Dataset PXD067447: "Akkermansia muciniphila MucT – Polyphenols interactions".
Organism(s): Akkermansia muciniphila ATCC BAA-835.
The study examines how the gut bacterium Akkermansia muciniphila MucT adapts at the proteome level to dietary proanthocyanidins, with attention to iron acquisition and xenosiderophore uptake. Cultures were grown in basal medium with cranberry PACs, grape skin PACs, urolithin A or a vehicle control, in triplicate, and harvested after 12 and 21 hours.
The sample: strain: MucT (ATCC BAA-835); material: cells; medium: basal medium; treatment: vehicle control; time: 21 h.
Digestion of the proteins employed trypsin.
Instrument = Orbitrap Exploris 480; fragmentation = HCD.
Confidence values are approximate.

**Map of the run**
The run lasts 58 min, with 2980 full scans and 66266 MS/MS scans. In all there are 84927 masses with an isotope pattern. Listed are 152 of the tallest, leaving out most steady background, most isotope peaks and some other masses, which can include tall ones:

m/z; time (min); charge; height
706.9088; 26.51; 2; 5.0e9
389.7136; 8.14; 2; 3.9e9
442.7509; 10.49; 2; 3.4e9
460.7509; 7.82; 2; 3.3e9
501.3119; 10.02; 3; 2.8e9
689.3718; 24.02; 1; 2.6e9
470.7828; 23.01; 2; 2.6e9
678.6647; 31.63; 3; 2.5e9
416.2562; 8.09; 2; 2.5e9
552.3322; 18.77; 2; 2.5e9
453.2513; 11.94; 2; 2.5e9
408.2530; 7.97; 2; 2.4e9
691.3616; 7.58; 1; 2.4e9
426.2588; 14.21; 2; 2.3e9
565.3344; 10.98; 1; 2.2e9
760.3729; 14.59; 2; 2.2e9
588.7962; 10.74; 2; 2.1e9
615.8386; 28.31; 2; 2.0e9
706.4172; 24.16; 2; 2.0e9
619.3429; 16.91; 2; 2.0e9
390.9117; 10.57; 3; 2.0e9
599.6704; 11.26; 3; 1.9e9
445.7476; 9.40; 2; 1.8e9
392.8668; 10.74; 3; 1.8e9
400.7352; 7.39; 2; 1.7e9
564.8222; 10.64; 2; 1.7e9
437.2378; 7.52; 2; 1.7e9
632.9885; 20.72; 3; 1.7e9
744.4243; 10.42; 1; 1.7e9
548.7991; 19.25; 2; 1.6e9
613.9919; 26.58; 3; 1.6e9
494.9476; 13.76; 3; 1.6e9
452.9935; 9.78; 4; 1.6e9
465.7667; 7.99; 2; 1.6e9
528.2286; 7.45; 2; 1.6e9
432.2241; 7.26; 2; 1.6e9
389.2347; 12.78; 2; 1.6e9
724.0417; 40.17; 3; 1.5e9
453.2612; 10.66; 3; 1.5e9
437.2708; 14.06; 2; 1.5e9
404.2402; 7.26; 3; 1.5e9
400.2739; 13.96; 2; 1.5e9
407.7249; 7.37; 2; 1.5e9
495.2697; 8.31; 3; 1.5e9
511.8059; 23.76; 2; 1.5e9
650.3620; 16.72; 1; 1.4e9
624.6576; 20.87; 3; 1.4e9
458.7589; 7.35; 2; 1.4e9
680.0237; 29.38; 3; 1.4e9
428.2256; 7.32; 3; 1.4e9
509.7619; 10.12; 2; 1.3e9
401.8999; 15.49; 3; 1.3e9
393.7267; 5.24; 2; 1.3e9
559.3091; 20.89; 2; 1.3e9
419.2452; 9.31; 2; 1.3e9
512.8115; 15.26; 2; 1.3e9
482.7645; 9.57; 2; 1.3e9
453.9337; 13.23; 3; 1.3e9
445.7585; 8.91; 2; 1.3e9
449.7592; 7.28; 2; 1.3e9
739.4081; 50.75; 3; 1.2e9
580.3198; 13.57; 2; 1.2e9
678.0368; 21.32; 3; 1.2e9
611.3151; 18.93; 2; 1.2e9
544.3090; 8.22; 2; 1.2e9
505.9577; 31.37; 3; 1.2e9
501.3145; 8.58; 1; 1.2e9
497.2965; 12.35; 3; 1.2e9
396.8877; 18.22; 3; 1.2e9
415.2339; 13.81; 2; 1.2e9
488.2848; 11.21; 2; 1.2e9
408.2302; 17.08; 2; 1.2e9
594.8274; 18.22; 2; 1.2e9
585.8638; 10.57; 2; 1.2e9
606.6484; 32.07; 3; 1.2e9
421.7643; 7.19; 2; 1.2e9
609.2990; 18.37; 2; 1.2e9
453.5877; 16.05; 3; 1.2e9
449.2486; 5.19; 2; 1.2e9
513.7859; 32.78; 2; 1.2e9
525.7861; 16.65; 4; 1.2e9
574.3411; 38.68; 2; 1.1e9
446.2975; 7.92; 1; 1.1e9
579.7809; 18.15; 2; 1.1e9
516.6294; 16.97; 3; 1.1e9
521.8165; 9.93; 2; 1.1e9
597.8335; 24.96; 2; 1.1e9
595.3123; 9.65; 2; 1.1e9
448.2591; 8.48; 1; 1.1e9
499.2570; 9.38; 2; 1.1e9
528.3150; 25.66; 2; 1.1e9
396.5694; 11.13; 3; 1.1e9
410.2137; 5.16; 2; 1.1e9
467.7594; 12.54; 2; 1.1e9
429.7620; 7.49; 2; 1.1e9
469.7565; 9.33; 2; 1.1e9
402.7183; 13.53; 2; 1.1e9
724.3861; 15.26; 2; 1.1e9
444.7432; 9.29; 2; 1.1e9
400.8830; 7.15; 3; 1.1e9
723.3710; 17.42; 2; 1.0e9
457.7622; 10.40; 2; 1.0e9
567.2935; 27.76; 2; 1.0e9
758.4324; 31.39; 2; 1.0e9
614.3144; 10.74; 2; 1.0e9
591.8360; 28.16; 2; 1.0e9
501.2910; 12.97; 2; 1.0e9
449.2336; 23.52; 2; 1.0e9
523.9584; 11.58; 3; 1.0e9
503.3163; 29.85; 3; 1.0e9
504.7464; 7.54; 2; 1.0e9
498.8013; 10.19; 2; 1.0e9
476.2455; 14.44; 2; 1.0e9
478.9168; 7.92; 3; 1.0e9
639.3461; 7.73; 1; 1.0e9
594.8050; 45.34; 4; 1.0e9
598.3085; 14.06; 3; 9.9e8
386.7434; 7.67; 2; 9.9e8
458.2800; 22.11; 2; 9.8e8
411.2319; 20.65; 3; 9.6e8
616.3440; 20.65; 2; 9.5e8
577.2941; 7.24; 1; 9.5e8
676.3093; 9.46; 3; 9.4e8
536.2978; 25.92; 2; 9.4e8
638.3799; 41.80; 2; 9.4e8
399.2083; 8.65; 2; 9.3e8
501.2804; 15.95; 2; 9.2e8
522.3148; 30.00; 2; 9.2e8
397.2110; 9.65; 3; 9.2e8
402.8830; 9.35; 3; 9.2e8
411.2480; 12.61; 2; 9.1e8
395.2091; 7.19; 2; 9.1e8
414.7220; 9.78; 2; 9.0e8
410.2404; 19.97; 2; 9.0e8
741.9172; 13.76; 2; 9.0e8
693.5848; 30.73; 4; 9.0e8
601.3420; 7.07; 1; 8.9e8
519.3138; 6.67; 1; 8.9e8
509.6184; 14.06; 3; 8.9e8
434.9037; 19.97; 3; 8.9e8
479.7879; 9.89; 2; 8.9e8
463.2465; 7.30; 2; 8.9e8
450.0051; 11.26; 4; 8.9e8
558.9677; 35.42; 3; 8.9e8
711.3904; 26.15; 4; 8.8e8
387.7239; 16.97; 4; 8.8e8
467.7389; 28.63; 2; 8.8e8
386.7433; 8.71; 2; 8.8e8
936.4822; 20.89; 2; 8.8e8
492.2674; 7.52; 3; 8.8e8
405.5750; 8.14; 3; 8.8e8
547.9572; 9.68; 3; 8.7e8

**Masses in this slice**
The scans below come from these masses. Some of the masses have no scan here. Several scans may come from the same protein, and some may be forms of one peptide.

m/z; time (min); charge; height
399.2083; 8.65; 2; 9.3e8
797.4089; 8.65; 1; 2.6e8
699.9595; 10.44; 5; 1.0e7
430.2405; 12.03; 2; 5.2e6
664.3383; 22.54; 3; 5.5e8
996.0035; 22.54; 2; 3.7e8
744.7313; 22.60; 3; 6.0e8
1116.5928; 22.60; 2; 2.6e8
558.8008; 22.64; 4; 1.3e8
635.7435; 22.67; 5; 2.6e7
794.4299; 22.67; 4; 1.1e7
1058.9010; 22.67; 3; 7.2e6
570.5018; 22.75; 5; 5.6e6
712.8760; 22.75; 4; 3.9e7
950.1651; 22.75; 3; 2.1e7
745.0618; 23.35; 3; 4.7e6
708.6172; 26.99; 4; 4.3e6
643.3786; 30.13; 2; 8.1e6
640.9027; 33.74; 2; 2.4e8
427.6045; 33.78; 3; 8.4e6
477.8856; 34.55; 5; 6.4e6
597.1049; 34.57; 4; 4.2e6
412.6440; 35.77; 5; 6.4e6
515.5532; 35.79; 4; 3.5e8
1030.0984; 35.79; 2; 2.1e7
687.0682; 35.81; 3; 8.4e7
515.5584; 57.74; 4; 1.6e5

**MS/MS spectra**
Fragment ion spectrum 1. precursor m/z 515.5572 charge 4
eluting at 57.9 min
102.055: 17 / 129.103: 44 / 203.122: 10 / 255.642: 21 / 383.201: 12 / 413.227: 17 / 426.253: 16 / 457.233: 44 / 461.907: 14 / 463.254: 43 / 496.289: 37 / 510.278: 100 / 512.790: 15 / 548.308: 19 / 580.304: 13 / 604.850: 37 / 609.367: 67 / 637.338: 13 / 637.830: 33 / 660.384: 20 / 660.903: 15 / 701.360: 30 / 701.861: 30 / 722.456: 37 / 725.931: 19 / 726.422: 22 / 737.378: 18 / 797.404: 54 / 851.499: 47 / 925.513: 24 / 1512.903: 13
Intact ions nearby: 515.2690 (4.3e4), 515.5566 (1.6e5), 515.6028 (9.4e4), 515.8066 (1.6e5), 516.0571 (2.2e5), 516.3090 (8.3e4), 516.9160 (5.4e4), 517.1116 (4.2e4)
Ions assigned:
E immonium: 102.055
y4^2: 255.642
b3: 383.201
y3: 413.227
b7^2: 426.253
y8^2: 463.254
b4: 496.289
y4: 510.278
y9^2: 512.790
y10^2: 548.308
y11^2: 604.850
b5: 609.367
b6: 722.456
b13^2: 725.931
y7: 797.404
b7: 851.499
y8: 925.513
Match: RPELLLELAVKGMVPHTR (highly likely, 90%)
From: Large ribosomal subunit protein uL13 (rplM, B2URH4)

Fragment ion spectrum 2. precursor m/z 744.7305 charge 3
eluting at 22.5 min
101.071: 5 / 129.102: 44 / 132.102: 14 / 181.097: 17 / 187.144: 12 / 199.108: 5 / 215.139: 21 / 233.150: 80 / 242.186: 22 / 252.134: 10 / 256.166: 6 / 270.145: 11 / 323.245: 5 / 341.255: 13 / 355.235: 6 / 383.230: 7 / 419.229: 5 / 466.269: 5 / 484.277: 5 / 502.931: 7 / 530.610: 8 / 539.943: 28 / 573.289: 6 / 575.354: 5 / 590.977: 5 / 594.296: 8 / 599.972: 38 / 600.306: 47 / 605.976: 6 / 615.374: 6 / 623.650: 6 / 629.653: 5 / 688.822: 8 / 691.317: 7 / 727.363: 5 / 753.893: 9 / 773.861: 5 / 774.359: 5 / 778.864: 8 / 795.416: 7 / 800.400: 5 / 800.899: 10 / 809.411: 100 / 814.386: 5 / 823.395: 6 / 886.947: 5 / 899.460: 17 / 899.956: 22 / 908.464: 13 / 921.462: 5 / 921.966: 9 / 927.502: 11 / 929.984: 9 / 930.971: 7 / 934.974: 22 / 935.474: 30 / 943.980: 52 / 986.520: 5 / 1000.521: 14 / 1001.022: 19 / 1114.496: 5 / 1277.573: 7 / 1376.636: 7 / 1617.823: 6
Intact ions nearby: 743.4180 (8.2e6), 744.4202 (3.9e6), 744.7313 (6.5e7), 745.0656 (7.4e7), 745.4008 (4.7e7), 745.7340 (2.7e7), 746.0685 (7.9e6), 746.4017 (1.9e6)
Ions assigned:
Q immonium: 101.071
y1: 132.102
int(PT-18): 181.097
int(PT): 199.108
y2-18: 215.139
y2: 233.150
b2: 242.186
int(PTA-18): 252.134
int(PTA): 270.145
b3-18: 323.245
b3: 341.255
int(PTAI): 383.230
int(PTAIT): 484.277
b5: 575.354
y6: 615.374
int(PHEAQQ): 691.317
b15-18^2: 800.400
b15^2: 809.411
b17-18^2: 899.460
b17-18^2+i: 899.956
b17^2: 908.464
b9: 927.502
b18-18^2: 934.974
b18-17^2: 935.474
b18^2: 943.980
b19^2: 1000.521
b19^2+i: 1001.022
b15: 1617.823
Match: LKVYAGASHPHEAQQPTAITL (almost certain, 99%)
From: Large ribosomal subunit protein uL13 (rplM, B2URH4)

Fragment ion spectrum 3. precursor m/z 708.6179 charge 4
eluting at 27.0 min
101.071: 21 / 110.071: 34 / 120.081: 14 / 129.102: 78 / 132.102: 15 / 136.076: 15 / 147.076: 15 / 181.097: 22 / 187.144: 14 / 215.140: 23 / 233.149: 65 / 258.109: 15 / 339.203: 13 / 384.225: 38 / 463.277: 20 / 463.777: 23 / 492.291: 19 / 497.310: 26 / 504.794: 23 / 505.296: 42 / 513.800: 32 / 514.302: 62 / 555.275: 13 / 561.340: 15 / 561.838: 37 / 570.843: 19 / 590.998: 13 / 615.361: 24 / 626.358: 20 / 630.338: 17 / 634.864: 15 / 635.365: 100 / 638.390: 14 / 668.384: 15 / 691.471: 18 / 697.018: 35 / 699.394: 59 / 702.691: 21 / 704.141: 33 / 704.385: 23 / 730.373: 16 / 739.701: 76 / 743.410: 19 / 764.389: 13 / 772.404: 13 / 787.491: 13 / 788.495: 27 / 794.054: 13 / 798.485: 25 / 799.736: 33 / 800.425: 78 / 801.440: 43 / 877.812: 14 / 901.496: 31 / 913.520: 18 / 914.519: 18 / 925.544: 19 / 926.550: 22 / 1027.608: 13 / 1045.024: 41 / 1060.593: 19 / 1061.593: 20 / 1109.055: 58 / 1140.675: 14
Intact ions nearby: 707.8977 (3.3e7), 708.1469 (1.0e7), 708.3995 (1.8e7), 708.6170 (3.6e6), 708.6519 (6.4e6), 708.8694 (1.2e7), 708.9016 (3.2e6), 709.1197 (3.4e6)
Compared with scan 2, this peptide measures about 599.27 Da heavier. Shared peaks include that scan's y1, y2 and y6. Shifted by that mass, divided by the ion's charge: scan 2's b15^2 to 1109.055 (b20^2 here).
Ions assigned:
Q immonium: 101.071
H immonium: 110.071
y1: 132.102
Y immonium: 136.076
y2-18: 215.140
y2: 233.149
y6: 615.361
b19^3: 697.018
b20^3: 739.701
b19^2: 1045.024
b20^2: 1109.055
Match: [Gln->pyro-Glu]-QQMTKLKVYAGASHPHEAQQPTAITL (about even, 60%)
From: Large ribosomal subunit protein uL13 (rplM, B2URH4), if the peptide is right

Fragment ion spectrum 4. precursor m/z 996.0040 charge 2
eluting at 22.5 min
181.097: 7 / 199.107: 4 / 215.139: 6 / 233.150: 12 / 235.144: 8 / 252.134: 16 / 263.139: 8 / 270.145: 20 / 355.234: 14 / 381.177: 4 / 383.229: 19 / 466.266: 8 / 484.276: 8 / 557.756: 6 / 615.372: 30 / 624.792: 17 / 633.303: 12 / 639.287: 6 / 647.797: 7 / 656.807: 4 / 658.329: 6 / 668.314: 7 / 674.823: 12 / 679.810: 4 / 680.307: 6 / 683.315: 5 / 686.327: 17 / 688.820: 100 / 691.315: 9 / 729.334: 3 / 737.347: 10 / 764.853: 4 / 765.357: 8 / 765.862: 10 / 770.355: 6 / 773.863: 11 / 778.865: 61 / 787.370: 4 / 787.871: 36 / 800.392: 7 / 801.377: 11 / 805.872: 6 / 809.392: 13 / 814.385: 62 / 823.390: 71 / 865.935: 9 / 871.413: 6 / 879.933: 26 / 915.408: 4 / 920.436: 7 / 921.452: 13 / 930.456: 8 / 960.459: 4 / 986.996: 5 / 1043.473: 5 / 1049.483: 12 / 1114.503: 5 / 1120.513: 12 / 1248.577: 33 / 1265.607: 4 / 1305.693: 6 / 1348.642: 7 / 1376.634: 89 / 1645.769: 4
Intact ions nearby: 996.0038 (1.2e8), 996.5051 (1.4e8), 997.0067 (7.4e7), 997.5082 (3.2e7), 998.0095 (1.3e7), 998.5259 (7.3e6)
Relative to scan 2, the neutral mass is about 241.18 Da lighter. Shared peaks include scan 2's y2 and y6. Moved by the same mass, divided by the ion's charge: scan 2's b9 to 686.327 (b7 here), b15 to 1376.634 (b13 here), b15^2 to 688.820 (b13^2 here), b17^2 to 787.871 (b15^2 here), b18^2 to 823.390 (b16^2 here).
Ions assigned:
int(PT-18): 181.097
int(PT): 199.107
y2-18: 215.139
y2: 233.150
a2: 235.144
int(PTA-18): 252.134
b2: 263.139
int(PTA): 270.145
int(PTAI): 383.229
int(PTAIT): 484.276
y6: 615.372
b12^2: 624.792
a7: 658.329
b7-18: 668.314
b13-18^2: 679.810
b13-17^2: 680.307
b7: 686.327
b13^2: 688.820
int(PHEAQQ): 691.315
b14^2: 737.347
b15-18^2: 778.865
b15^2: 787.871
b16-18^2: 814.385
b16^2: 823.390
b17-17^2: 871.413
b17^2: 879.933
b9: 920.436
b18-18^2: 921.452
b18^2: 930.456
p-18^2: 986.996
b10: 1049.483
b11: 1120.513
b12: 1248.577
a13: 1348.642
b13: 1376.634
b16: 1645.769
Match: VYAGASHPHEAQQPTAITL (almost certain, 99%)
From: Large ribosomal subunit protein uL13 (rplM, B2URH4)

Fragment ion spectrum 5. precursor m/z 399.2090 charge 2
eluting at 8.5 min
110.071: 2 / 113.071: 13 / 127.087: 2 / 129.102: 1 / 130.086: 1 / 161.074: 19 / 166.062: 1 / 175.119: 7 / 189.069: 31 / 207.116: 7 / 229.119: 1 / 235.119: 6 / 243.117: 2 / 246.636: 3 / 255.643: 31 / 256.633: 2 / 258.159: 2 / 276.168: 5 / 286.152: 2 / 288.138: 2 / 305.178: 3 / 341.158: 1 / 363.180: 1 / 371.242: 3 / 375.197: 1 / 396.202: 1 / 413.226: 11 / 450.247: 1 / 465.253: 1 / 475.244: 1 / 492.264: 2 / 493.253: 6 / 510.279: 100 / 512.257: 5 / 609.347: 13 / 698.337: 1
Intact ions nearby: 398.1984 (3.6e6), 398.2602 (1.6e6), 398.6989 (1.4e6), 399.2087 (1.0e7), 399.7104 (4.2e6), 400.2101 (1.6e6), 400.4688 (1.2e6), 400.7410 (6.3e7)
Relative to scan 1, the neutral mass is about 1261.80 Da lighter. Recurring here: that scan's y3, y4 and y4^2.
Ions assigned:
H immonium: 110.071
a2: 161.074
y1: 175.119
b2: 189.069
int(PH): 235.119
y4-18^2: 246.636
y4^2: 255.643
y2-18: 258.159
y2: 276.168
b3: 288.138
y5^2: 305.178
y3-17: 396.202
y3: 413.226
y4-18: 492.264
y4-17: 493.253
y4: 510.279
y5: 609.347
Match: GMVPHTR (almost certain, 99%)
From: Large ribosomal subunit protein uL13 (rplM, B2URH4)

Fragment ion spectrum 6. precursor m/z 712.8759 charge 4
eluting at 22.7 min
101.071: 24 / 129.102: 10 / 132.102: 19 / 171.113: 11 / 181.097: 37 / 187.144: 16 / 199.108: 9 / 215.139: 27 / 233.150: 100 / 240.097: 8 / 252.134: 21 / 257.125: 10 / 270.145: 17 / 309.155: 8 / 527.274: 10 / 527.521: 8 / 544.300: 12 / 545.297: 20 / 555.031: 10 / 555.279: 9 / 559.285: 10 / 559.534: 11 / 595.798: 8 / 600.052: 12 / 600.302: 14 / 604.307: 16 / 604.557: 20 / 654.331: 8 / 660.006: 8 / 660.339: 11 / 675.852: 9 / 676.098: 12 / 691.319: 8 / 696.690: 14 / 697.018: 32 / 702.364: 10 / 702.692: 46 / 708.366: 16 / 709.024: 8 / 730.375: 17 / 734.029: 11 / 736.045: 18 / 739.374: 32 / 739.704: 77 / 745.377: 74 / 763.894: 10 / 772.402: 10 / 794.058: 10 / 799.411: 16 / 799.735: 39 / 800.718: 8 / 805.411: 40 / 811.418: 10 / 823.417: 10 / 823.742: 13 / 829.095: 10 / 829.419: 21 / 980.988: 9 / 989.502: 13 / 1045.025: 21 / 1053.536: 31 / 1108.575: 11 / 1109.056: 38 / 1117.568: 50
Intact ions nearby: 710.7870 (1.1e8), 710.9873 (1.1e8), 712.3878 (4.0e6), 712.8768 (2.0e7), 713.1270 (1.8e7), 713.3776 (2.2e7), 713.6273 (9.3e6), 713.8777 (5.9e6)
Relative to scan 2, this peptide measures about 616.30 Da heavier. The peaks in common include scan 2's y1 and y2. Moved by the same mass, divided by the ion's charge: scan 2's b15^2 to 1117.568 (b20^2 here).
Ions assigned:
a1: 101.071
y1: 132.102
int(PT-28): 171.113
int(PT-18): 181.097
int(PT): 199.108
y2-18: 215.139
y2: 233.150
b2-17: 240.097
int(PTA-18): 252.134
b2: 257.125
int(PTA): 270.145
b5^2: 309.155
b18^3: 660.006
b18^3+i: 660.339
int(PHEAQQ): 691.319
b19^3: 702.692
p-18^4: 708.366
b20^3: 745.377
b14-17^2: 763.894
b14^2: 772.402
b22^3: 811.418
y16^2: 829.419
b18-17^2: 980.988
b18^2: 989.502
b19-17^2: 1045.025
b19^2: 1053.536
b20-17^2: 1109.056
b20^2: 1117.568
Match: QQMTKLKVYAGASHPHEAQQPTAITL (highly likely, 90%)
From: Large ribosomal subunit protein uL13 (rplM, B2URH4)

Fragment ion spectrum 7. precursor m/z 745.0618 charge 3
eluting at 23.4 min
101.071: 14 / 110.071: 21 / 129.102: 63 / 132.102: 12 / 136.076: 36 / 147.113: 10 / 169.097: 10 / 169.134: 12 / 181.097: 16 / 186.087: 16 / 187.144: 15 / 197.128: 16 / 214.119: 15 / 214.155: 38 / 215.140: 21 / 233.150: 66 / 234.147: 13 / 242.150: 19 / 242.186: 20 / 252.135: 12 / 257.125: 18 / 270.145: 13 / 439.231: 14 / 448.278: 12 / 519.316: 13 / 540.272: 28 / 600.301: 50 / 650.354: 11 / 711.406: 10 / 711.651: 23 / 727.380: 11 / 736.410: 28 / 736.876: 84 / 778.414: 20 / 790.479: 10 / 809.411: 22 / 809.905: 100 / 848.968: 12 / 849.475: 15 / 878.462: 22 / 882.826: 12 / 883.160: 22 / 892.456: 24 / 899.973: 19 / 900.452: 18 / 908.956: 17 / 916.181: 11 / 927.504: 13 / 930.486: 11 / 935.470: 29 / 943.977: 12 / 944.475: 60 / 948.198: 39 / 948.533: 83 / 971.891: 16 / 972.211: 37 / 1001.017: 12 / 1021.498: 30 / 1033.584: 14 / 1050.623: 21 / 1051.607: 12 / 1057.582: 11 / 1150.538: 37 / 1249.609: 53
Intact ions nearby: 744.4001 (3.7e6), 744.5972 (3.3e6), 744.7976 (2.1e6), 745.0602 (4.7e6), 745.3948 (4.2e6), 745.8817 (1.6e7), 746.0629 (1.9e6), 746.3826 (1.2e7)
Compared with scan 2, the neutral mass is about 0.99 Da heavier. The peaks in common include that scan's b2, b9, y1 and y2. Moved by the same mass, divided by the ion's charge: that scan's b15^2 to 809.905, b17^2 to 908.956, b18^2 to 944.475, b19^2 to 1001.017.
Ions assigned:
Q immonium: 101.071
H immonium: 110.071
y1: 132.102
Y immonium: 136.076
y2-18: 215.140
y2: 233.150
b2: 242.186
int(PTA-18): 252.135
int(PTA): 270.145
b14-17^2: 736.876
b15^2: 809.905
b17^2: 908.956
b9: 927.504
b18-18^2: 935.470
b18^2: 944.475
b19^2: 1001.017
Match: LKVYAGASHPHEAQQ[Deamidated]PTAITL (about even, 50%) / LKVYAGASHPHEAQ[Deamidated]QPTAITL (less likely, 35%)
From: Large ribosomal subunit protein uL13 (rplM, B2URH4)

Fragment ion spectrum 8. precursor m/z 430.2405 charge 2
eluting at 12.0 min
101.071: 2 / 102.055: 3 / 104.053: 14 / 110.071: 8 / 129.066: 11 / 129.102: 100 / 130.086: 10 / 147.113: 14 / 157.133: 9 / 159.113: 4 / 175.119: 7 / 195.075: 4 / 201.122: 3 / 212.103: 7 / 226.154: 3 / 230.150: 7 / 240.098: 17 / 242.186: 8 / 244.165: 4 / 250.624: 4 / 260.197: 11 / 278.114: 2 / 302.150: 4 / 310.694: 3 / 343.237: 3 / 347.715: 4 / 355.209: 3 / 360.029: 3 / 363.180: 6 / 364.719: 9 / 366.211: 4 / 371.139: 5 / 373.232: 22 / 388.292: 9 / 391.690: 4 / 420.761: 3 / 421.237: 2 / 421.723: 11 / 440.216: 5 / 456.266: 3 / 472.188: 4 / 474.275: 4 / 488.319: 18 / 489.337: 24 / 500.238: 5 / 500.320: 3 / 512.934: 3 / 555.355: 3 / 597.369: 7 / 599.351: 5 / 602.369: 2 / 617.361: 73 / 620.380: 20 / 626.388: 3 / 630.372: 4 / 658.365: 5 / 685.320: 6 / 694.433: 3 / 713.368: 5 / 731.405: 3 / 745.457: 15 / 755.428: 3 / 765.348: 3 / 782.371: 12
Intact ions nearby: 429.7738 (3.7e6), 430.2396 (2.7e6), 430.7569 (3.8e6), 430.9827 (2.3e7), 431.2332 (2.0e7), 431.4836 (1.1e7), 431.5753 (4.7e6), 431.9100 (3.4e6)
Ions assigned:
Q immonium: 101.071
M immonium: 104.053
y1-18: 129.102
y1-17: 130.086
y1: 147.113
a2: 212.103
b2: 240.098
y2-18: 242.186
y2: 260.197
y5^2: 310.694
int(TKL): 343.237
y6-17^2: 366.211
b3: 371.139
y3: 388.292
p-18^2: 421.237
p-17^2: 421.723
b4: 472.188
int(MTKL): 474.275
y4: 489.337
y5-18: 602.369
y5: 620.380
b6: 713.368
y6-17: 731.405
Match: [Gln->pyro-Glu]-QQMTKLK (almost certain, 99%)
From: Large ribosomal subunit protein uL13 (rplM, B2URH4)
Probable co-eluting peptide: ALEKRPFPPGQHGMR [z=4] - y1 175.119, y3 363.180, y4 500.238, y6 685.320, y7 782.371

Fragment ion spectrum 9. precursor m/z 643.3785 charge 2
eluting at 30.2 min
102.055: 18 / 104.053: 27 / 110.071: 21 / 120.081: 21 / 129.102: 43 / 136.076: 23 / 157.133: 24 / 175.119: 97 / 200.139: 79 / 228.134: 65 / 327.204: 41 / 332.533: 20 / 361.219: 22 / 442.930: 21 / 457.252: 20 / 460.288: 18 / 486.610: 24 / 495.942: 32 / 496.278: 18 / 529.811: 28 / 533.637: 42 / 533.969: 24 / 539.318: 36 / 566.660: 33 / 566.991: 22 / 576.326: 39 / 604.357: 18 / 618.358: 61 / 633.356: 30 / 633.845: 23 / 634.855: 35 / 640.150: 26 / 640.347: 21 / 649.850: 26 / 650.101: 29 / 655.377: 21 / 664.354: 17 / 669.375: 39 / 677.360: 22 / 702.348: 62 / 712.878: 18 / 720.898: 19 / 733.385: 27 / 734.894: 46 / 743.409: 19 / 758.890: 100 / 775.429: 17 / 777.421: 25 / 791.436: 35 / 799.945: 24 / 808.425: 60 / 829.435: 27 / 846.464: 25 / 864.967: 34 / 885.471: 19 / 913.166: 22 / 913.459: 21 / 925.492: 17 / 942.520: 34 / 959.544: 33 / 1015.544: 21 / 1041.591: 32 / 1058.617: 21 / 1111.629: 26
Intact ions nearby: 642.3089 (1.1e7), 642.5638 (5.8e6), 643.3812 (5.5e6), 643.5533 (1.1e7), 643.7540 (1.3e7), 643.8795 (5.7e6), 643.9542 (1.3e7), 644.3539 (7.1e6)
Ions assigned:
E immonium: 102.055
M immonium: 104.053
y1: 175.119
a2: 200.139
b2: 228.134
b3: 327.204
y9^2: 529.811
p-17^2: 634.855
y6: 775.429
y7-17: 829.435
y7: 846.464
y8-17: 942.520
y8: 959.544
y9-17: 1041.591
y9: 1058.617
b10: 1111.629
Match: NIVLAMELARR (almost certain, 99%)
From: Phosphoheptose isomerase (gmhA, B2UNE0)

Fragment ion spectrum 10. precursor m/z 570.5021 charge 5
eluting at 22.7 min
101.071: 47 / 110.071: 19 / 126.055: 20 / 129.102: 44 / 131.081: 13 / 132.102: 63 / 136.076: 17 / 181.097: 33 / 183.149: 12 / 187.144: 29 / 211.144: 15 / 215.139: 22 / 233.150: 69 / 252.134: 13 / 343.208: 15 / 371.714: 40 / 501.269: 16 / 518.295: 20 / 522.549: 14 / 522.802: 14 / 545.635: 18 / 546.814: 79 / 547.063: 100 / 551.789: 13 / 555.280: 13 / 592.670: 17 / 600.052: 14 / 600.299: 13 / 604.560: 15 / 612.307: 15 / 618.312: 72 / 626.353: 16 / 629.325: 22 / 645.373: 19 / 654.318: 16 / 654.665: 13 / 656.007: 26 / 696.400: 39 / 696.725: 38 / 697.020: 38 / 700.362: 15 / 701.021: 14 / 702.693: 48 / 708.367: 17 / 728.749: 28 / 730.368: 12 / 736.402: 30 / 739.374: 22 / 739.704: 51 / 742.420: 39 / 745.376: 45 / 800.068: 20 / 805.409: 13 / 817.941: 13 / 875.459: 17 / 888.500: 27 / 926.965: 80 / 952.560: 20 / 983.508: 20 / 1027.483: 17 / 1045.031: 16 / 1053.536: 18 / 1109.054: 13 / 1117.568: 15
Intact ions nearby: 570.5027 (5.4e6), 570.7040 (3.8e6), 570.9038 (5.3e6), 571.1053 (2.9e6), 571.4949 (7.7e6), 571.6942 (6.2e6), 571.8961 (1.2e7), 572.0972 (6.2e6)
Same neutral mass as scan 6, at another charge and at about the same time. Recurring here: that scan's b19^2, b19^3, b20^2, b20^3, y1 and y2.
Ions assigned:
a1: 101.071
H immonium: 110.071
y1: 132.102
Y immonium: 136.076
y2-18: 215.139
y2: 233.150
b19^3: 702.693
b20^3: 745.376
b19-17^2: 1045.031
b19^2: 1053.536
b20-17^2: 1109.054
b20^2: 1117.568
Match: QQMTKLKVYAGASHPHEAQQPTAITL (about even, 60%)
From: Large ribosomal subunit protein uL13 (rplM, B2URH4), if the peptide is right

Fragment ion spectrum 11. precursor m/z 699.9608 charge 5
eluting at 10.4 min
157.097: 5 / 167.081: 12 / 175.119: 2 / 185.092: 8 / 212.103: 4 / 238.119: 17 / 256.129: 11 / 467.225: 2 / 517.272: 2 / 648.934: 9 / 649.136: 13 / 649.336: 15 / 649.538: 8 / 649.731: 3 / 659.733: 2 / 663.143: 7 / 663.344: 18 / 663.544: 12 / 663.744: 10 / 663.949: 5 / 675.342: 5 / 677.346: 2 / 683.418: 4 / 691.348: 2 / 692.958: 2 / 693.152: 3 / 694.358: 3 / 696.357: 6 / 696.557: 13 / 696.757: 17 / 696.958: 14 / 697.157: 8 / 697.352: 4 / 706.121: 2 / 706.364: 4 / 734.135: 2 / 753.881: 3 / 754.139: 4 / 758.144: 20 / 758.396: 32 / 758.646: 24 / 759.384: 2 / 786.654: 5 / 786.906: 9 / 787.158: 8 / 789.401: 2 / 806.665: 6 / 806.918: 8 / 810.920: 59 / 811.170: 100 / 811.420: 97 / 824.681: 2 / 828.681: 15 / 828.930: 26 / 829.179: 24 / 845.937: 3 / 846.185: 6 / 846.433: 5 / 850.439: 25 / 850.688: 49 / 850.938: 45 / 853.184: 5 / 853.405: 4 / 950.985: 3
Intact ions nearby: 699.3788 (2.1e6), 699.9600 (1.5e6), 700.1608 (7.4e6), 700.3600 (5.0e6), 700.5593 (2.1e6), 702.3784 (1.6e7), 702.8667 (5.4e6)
Ions assigned: no ion series assigned
Match: no confident match

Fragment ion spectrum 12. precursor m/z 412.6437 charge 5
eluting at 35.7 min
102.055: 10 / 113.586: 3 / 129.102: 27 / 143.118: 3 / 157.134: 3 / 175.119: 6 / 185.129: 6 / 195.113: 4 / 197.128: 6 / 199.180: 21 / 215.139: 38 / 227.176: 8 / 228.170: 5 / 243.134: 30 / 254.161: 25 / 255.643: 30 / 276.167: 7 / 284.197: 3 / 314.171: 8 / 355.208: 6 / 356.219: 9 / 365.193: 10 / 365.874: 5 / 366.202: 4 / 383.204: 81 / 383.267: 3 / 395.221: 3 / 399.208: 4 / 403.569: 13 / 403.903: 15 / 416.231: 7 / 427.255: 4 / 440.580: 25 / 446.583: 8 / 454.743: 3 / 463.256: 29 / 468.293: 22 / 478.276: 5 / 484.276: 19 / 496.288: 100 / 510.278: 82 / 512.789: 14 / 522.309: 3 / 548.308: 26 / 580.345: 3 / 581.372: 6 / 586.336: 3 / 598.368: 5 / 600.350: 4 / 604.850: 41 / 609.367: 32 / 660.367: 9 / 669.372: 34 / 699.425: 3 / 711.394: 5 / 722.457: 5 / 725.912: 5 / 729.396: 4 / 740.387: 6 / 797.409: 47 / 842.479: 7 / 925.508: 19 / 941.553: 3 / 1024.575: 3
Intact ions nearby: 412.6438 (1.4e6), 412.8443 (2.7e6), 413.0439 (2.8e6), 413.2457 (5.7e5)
The same neutral mass as scan 1, in a different charge state, but 22 min earlier. Recurring here: that scan's y4, y4^2, y7, y8, y8^2, y9^2, y10^2 and y11^2.
Ions assigned:
E immonium: 102.055
int(LA-28): 157.134
y1: 175.119
int(LA): 185.129
int(VP): 197.128
int(LL-28): 199.180
int(EL-28): 215.139
int(LL): 227.176
int(VK): 228.170
int(EL): 243.134
b2: 254.161
y4^2: 255.643
y2: 276.167
int(LAV): 284.197
int(ELA): 314.171
a3: 355.208
int(ELL): 356.219
b3-18: 365.193
y10^3: 365.874
b3: 383.204
y7^2: 399.208
y11^3: 403.569
y11^3+i: 403.903
int(VKGM): 416.231
int(LELA): 427.255
y12^3: 446.583
y8-17^2: 454.743
y8^2: 463.256
a4: 468.293
b4-18: 478.276
y13^3: 484.276
b4: 496.288
y4: 510.278
y9^2: 512.789
y10^2: 548.308
y11^2: 604.850
b5: 609.367
y12-18^2: 660.367
y12^2: 669.372
b6: 722.457
y6: 740.387
y7: 797.409
y8: 925.508
y9: 1024.575
Match: RPELLLELAVKGMVPHTR (almost certain, 99%)
From: Large ribosomal subunit protein uL13 (rplM, B2URH4)

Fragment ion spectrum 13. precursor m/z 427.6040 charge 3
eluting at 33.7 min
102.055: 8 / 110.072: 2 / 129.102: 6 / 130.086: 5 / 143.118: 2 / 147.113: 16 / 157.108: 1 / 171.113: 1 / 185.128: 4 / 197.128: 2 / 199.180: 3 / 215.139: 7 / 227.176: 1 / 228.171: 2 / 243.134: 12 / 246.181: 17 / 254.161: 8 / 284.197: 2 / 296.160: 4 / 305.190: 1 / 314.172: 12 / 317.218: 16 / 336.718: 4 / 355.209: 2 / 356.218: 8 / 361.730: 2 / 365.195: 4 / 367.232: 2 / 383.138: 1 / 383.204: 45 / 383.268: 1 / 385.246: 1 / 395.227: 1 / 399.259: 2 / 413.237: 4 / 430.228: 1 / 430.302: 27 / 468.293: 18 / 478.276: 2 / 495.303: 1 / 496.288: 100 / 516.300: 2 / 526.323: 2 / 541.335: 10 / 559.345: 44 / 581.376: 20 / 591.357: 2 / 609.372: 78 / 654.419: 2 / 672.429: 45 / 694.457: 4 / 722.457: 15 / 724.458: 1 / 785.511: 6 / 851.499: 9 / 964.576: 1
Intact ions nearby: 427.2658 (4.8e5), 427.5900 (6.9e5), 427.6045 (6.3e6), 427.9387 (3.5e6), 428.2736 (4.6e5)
Relative to scan 12, the neutral mass is about 778.39 Da lighter. The peaks in common include scan 12's b2, b3, b4, b5 and b6. Moved by the same mass: scan 12's y8 to 147.113 (y1 here), y9 to 246.181 (y2 here).
Ions assigned:
E immonium: 102.055
y1-18: 129.102
y1-17: 130.086
int(AV-28): 143.118
y1: 147.113
int(AV): 171.113
int(LA): 185.128
int(LL-28): 199.180
int(EL-28): 215.139
int(LL): 227.176
y2-18: 228.171
int(EL): 243.134
y2: 246.181
b2: 254.161
int(LAV): 284.197
int(ELA-18): 296.160
b5^2: 305.190
int(ELA): 314.172
y3: 317.218
y6^2: 336.718
a3: 355.209
int(ELL): 356.218
b6^2: 361.730
b3-18: 365.195
b3: 383.204
int(ELAV): 413.237
y4: 430.302
a4: 468.293
b4-18: 478.276
b4: 496.288
y5-18: 541.335
y5: 559.345
a5: 581.376
b5-18: 591.357
b5: 609.372
y6-18: 654.419
y6: 672.429
a6: 694.457
b6: 722.457
y7: 785.511
b7: 851.499
b8: 964.576
Match: RPELLLELAVK (almost certain, 99%)
From: Large ribosomal subunit protein uL13 (rplM, B2URH4)

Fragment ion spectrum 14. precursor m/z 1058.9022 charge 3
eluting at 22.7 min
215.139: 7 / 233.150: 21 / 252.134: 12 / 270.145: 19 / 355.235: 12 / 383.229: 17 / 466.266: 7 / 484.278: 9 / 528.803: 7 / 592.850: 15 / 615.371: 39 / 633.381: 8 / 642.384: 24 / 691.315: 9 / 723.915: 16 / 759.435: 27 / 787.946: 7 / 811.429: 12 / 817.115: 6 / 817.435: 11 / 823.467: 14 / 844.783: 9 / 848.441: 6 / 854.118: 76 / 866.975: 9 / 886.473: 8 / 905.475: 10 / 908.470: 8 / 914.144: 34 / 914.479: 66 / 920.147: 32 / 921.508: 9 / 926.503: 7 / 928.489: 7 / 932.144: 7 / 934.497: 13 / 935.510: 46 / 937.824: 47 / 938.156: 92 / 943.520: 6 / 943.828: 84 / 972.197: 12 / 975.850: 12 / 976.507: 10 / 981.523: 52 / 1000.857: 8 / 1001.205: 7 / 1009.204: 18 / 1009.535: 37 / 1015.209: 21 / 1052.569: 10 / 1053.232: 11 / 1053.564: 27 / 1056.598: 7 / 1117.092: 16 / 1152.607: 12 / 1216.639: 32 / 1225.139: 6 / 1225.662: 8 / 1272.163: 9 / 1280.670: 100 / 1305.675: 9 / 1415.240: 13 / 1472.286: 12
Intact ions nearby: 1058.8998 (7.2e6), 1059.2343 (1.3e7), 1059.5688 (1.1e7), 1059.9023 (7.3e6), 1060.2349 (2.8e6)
Relative to scan 6, this peptide measures about 326.21 Da heavier. Recurring here: that scan's y2. Shifted by that mass, divided by the ion's charge: scan 6's b14^2 to 935.510 (b17^2 here), b18^2 to 1152.607 (b21^2 here), b19^2 to 1216.639 (b22^2 here), b20^2 to 1280.670 (b23^2 here).
Ions assigned:
y2-18: 215.139
y2: 233.150
int(PTA-18): 252.134
int(PTA): 270.145
int(PTAI): 383.229
int(PTAIT): 484.278
b9^2: 528.803
b10^2: 592.850
y6: 615.371
b11-18^2: 633.381
b11^2: 642.384
int(PHEAQQ): 691.315
b12^2: 723.915
b13^2: 759.435
b14^2: 787.946
b15^2: 823.467
b16^2: 866.975
b17^2: 935.510
b8: 943.520
b19^2: 1052.569
p-17^3: 1053.232
y10-18: 1053.564
b9: 1056.598
b20^2: 1117.092
b21^2: 1152.607
b22^2: 1216.639
b23-17^2: 1272.163
b23^2: 1280.670
y12: 1305.675
b26^2: 1415.240
Match: LGRQQMTKLKVYAGASHPHEAQQPTAITL (almost certain, 99%)
From: Large ribosomal subunit protein uL13 (rplM, B2URH4)

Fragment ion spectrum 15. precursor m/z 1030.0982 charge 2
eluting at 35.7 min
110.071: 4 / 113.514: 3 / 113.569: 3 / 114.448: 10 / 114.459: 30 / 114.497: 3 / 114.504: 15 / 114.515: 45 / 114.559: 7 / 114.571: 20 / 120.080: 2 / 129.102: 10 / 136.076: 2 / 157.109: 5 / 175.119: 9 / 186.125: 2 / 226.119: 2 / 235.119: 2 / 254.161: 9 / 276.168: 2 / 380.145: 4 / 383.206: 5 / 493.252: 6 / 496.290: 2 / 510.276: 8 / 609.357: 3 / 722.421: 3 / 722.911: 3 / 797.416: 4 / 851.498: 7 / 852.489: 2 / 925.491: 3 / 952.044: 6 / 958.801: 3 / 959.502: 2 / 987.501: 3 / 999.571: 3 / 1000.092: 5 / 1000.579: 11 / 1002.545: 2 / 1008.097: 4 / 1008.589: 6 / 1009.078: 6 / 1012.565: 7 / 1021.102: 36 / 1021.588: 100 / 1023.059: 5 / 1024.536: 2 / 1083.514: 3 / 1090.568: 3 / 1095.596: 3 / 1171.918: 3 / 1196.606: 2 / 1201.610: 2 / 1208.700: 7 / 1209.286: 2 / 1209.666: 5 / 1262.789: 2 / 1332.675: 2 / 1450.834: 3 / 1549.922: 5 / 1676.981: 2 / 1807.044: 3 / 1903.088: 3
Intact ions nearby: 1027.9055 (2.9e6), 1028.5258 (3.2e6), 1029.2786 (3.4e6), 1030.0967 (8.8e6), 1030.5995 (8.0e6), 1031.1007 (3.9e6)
The same neutral mass as scan 12, in a different charge state and at about the same time. Recurring here: scan 12's b2, b3, b4, y1, y2, y4, y7 and y8.
Ions assigned:
H immonium: 110.071
y1-18: 157.109
y1: 175.119
int(KG): 186.125
int(PH): 235.119
b2: 254.161
y2: 276.168
b3: 383.206
y4-17: 493.252
b4: 496.290
y4: 510.276
y5: 609.357
y7: 797.416
b7: 851.498
y8: 925.491
y17^2: 952.044
p-18^2: 1021.102
p-17^2: 1021.588
y10: 1095.596
y11: 1208.700
b11: 1262.789
b13: 1450.834
b14: 1549.922
y15: 1676.981
y17: 1903.088
Match: RPELLLELAVKGMVPHTR (almost certain, 99%)
From: Large ribosomal subunit protein uL13 (rplM, B2URH4)

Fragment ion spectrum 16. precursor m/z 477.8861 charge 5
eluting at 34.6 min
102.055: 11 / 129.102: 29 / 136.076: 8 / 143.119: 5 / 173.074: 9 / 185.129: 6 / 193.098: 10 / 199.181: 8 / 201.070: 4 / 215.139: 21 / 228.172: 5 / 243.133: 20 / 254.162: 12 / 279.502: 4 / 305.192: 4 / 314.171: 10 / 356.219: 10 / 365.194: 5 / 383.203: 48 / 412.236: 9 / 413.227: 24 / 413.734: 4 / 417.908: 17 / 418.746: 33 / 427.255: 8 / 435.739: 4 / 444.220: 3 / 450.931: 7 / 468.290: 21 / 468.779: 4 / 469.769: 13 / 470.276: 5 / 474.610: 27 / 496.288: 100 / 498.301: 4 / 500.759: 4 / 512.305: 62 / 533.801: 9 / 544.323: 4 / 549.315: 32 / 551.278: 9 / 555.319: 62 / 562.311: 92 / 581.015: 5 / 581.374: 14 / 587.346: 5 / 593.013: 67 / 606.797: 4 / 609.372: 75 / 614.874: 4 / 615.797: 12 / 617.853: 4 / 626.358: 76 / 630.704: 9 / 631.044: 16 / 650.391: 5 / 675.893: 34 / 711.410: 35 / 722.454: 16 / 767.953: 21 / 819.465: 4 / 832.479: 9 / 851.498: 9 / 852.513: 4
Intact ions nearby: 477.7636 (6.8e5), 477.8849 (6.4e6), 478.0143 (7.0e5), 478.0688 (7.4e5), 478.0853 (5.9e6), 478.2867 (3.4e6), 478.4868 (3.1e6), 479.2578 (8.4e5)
Compared with scan 1, the neutral mass is about 326.19 Da heavier. The peaks in common include scan 1's b3, b4, b5, b6 and b7. Shifted by that mass, divided by the ion's charge: scan 1's y4^2 to 418.746 (y7^2 here), y8^2 to 626.358 (y11^2 here), y9^2 to 675.893 (y12^2 here), y10^2 to 711.410 (y13^2 here), y11^2 to 767.953 (y14^2 here).
Ions assigned:
E immonium: 102.055
int(LA): 185.129
int(EL-28): 215.139
int(VK): 228.172
int(EL): 243.133
b2: 254.162
y7^3: 279.502
b5^2: 305.192
int(ELA): 314.171
int(ELL): 356.219
b3-18: 365.194
b3: 383.203
y11^3: 417.908
y7^2: 418.746
y19^5: 427.255
y12^3: 450.931
a4: 468.290
y13^3: 474.610
b4: 496.288
y14^3: 512.305
y9^2: 533.801
y15^3: 555.319
y10^2: 562.311
a5: 581.374
y16^3: 593.013
b5: 609.372
y11^2: 626.358
y17^3: 630.704
y17^3+i: 631.044
y12^2: 675.893
y13^2: 711.410
b6: 722.454
y14^2: 767.953
y7-17: 819.465
y15^2: 832.479
b7: 851.498
Match: RPELLLELAVKGMVPHTRLGR (almost certain, 99%)
From: Large ribosomal subunit protein uL13 (rplM, B2URH4)

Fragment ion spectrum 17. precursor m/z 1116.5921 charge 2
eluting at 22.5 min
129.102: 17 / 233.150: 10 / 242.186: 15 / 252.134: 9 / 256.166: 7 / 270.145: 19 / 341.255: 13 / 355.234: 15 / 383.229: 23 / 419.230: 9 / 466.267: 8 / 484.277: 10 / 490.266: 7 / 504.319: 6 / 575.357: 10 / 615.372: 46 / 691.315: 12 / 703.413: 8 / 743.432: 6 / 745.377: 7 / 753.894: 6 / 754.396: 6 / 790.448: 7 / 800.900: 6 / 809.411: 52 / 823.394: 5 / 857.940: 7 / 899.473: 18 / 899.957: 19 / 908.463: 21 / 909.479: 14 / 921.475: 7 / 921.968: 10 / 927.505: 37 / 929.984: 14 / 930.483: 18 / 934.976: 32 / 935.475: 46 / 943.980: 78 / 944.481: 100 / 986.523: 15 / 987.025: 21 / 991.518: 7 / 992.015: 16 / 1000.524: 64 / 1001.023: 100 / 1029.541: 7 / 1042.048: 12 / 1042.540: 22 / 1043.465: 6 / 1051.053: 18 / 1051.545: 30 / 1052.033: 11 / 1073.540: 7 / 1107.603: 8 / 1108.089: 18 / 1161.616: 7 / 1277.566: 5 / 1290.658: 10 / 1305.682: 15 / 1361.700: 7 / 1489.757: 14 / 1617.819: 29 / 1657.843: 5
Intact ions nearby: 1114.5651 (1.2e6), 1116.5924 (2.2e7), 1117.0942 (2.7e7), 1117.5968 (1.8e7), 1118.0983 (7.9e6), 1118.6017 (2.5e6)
The same neutral mass as scan 2, at another charge and at about the same time. The peaks in common include that scan's b9, b15, b15^2, b17^2, b18^2, b19^2, y2 and y6.
Ions assigned:
y2: 233.150
b2: 242.186
int(PTA-18): 252.134
int(PTA): 270.145
b3: 341.255
int(PTAI): 383.229
int(PTAIT): 484.277
b4: 504.319
b5: 575.357
y6: 615.372
int(PHEAQQ): 691.315
b7: 703.413
y7: 743.432
b14^2: 745.377
b8: 790.448
b15^2: 809.411
b16^2: 857.940
b17-17^2: 899.957
b17^2: 908.463
b9: 927.505
b18-18^2: 934.976
b18-17^2: 935.475
b18^2: 943.980
b18^2+i: 944.481
b19-18^2: 991.518
b19-17^2: 992.015
b19^2: 1000.524
b19^2+i: 1001.023
b20-18^2: 1042.048
b20-17^2: 1042.540
b20^2: 1051.053
y20-17^2: 1051.545
p-17^2: 1108.089
b11: 1161.616
b12: 1290.658
y12: 1305.682
b13: 1361.700
b14: 1489.757
b15: 1617.819
y16: 1657.843
Match: LKVYAGASHPHEAQQPTAITL (almost certain, 99%)
From: Large ribosomal subunit protein uL13 (rplM, B2URH4)

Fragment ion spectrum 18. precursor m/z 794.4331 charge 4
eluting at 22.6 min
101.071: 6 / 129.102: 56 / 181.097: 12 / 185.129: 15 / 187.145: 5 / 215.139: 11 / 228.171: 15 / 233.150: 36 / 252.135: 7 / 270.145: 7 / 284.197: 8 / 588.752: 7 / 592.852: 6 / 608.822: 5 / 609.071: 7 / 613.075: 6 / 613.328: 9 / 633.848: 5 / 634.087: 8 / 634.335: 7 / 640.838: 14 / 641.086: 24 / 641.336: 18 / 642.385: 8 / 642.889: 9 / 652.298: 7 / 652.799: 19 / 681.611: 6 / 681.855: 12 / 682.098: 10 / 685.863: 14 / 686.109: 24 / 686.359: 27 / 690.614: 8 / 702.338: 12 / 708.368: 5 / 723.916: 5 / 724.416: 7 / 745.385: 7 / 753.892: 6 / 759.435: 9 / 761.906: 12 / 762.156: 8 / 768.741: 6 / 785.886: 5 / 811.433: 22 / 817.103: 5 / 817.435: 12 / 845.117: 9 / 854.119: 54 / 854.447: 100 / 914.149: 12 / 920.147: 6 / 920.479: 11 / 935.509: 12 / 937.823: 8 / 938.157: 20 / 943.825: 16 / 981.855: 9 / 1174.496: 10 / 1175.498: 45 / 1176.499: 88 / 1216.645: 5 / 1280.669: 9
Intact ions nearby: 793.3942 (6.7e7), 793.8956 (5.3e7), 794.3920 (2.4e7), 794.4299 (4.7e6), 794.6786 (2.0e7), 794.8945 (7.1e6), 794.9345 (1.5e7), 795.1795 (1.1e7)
The same neutral mass as scan 14, at another charge and at about the same time. Recurring here: that scan's b10^2, b11^2, b12^2, b13^2, b17^2, b22^2, b23^2 and y2.
Ions assigned:
Q immonium: 101.071
y2-18: 215.139
y2: 233.150
int(PTA-18): 252.135
int(PTA): 270.145
b10^2: 592.852
b11^2: 642.385
b11^2+i: 642.889
b12^2: 723.916
b12^2+i: 724.416
b13^2: 759.435
b21^3: 768.741
b22^3: 811.433
b23^3: 854.119
b23^3+i: 854.447
b25^3: 920.147
b25^3+i: 920.479
b17^2: 935.509
b26^3: 943.825
b22^2: 1216.645
b23^2: 1280.669
Match: LGRQQMTKLKVYAGASHPHEAQQPTAITL (highly likely, 90%)
From: Large ribosomal subunit protein uL13 (rplM, B2URH4)

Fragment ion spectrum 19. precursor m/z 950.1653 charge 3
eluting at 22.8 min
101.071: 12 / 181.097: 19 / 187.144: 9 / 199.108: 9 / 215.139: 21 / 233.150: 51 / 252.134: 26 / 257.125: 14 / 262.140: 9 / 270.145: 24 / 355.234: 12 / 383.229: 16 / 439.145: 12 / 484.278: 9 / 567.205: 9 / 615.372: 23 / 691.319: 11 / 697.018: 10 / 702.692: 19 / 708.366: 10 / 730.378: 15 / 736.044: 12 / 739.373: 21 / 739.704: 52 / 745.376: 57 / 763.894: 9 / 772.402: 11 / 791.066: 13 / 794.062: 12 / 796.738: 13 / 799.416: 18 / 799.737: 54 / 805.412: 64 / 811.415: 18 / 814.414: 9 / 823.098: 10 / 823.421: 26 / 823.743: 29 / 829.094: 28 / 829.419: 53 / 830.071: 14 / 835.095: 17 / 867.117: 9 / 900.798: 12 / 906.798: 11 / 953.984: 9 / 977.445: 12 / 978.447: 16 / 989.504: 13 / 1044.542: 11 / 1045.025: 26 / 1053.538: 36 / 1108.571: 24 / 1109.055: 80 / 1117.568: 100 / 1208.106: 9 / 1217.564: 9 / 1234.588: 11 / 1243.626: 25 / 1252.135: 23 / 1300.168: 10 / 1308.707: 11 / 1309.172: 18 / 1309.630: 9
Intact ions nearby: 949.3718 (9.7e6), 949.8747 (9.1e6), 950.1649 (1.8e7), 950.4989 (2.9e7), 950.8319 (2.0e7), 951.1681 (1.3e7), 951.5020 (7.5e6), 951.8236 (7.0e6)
The same neutral mass as scan 6, in a different charge state and at about the same time. The peaks in common include that scan's b2, b14^2, b18^2, b19^2, b20^2, y2 and y16^2.
Ions assigned:
a1: 101.071
int(PT-18): 181.097
int(PT): 199.108
y2-18: 215.139
y2: 233.150
int(PTA-18): 252.134
b2: 257.125
int(PTA): 270.145
int(PTAI): 383.229
int(PTAIT): 484.278
y6: 615.372
int(PHEAQQ): 691.319
b14-17^2: 763.894
b14^2: 772.402
y16^2: 829.419
b17^2: 953.984
b18^2: 989.504
b19-17^2: 1045.025
b19^2: 1053.538
b20-17^2: 1109.055
b20^2: 1117.568
b22-17^2: 1208.106
b23-17^2: 1243.626
b23^2: 1252.135
b24-17^2: 1300.168
Match: QQMTKLKVYAGASHPHEAQQPTAITL (highly likely, 90%)
From: Large ribosomal subunit protein uL13 (rplM, B2URH4)

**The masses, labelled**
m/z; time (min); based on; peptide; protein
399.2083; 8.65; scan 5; GMVPHTR; rplM
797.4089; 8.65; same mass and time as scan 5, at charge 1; GMVPHTR; rplM
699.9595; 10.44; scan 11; unassigned; -
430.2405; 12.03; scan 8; [Gln->pyro-Glu]-QQMTKLK; rplM
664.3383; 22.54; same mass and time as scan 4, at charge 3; VYAGASHPHEAQQPTAITL; rplM
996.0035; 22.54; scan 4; VYAGASHPHEAQQPTAITL; rplM
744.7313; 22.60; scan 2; LKVYAGASHPHEAQQPTAITL; rplM
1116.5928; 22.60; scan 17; LKVYAGASHPHEAQQPTAITL; rplM
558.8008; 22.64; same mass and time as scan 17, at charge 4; LKVYAGASHPHEAQQPTAITL; rplM
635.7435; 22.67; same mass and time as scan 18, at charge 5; LGRQQMTKLKVYAGASHPHEAQQPTAITL; rplM
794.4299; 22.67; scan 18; LGRQQMTKLKVYAGASHPHEAQQPTAITL; rplM
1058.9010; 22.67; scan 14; LGRQQMTKLKVYAGASHPHEAQQPTAITL; rplM
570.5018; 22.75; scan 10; QQMTKLKVYAGASHPHEAQQPTAITL (uncertain); rplM, if the peptide is right
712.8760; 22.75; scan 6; QQMTKLKVYAGASHPHEAQQPTAITL; rplM
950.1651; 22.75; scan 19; QQMTKLKVYAGASHPHEAQQPTAITL; rplM
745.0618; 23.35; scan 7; LKVYAGASHPHEAQQ[Deamidated]PTAITL (site uncertain); rplM
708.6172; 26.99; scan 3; [Gln->pyro-Glu]-QQMTKLKVYAGASHPHEAQQPTAITL (uncertain); rplM, if the peptide is right
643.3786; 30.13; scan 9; NIVLAMELARR; gmhA
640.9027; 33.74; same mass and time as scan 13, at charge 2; RPELLLELAVK; rplM
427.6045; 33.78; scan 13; RPELLLELAVK; rplM
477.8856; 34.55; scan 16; RPELLLELAVKGMVPHTRLGR; rplM
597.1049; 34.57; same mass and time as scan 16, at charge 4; RPELLLELAVKGMVPHTRLGR; rplM
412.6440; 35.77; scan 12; RPELLLELAVKGMVPHTR; rplM
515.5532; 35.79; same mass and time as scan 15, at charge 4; RPELLLELAVKGMVPHTR; rplM
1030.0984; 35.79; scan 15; RPELLLELAVKGMVPHTR; rplM
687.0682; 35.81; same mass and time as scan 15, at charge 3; RPELLLELAVKGMVPHTR; rplM
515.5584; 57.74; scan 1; RPELLLELAVKGMVPHTR; rplM

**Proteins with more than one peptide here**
- Scans 1, 2, 4, 5, 6, 7, 8, 12, 13, 14, 15, 16, 17, 18 and 19: 9 peptides of Large ribosomal subunit protein uL13 (rplM, B2URH4). These scans cover residues 96-142 of its 142 residues. Scans 3 and 10 may belong here too.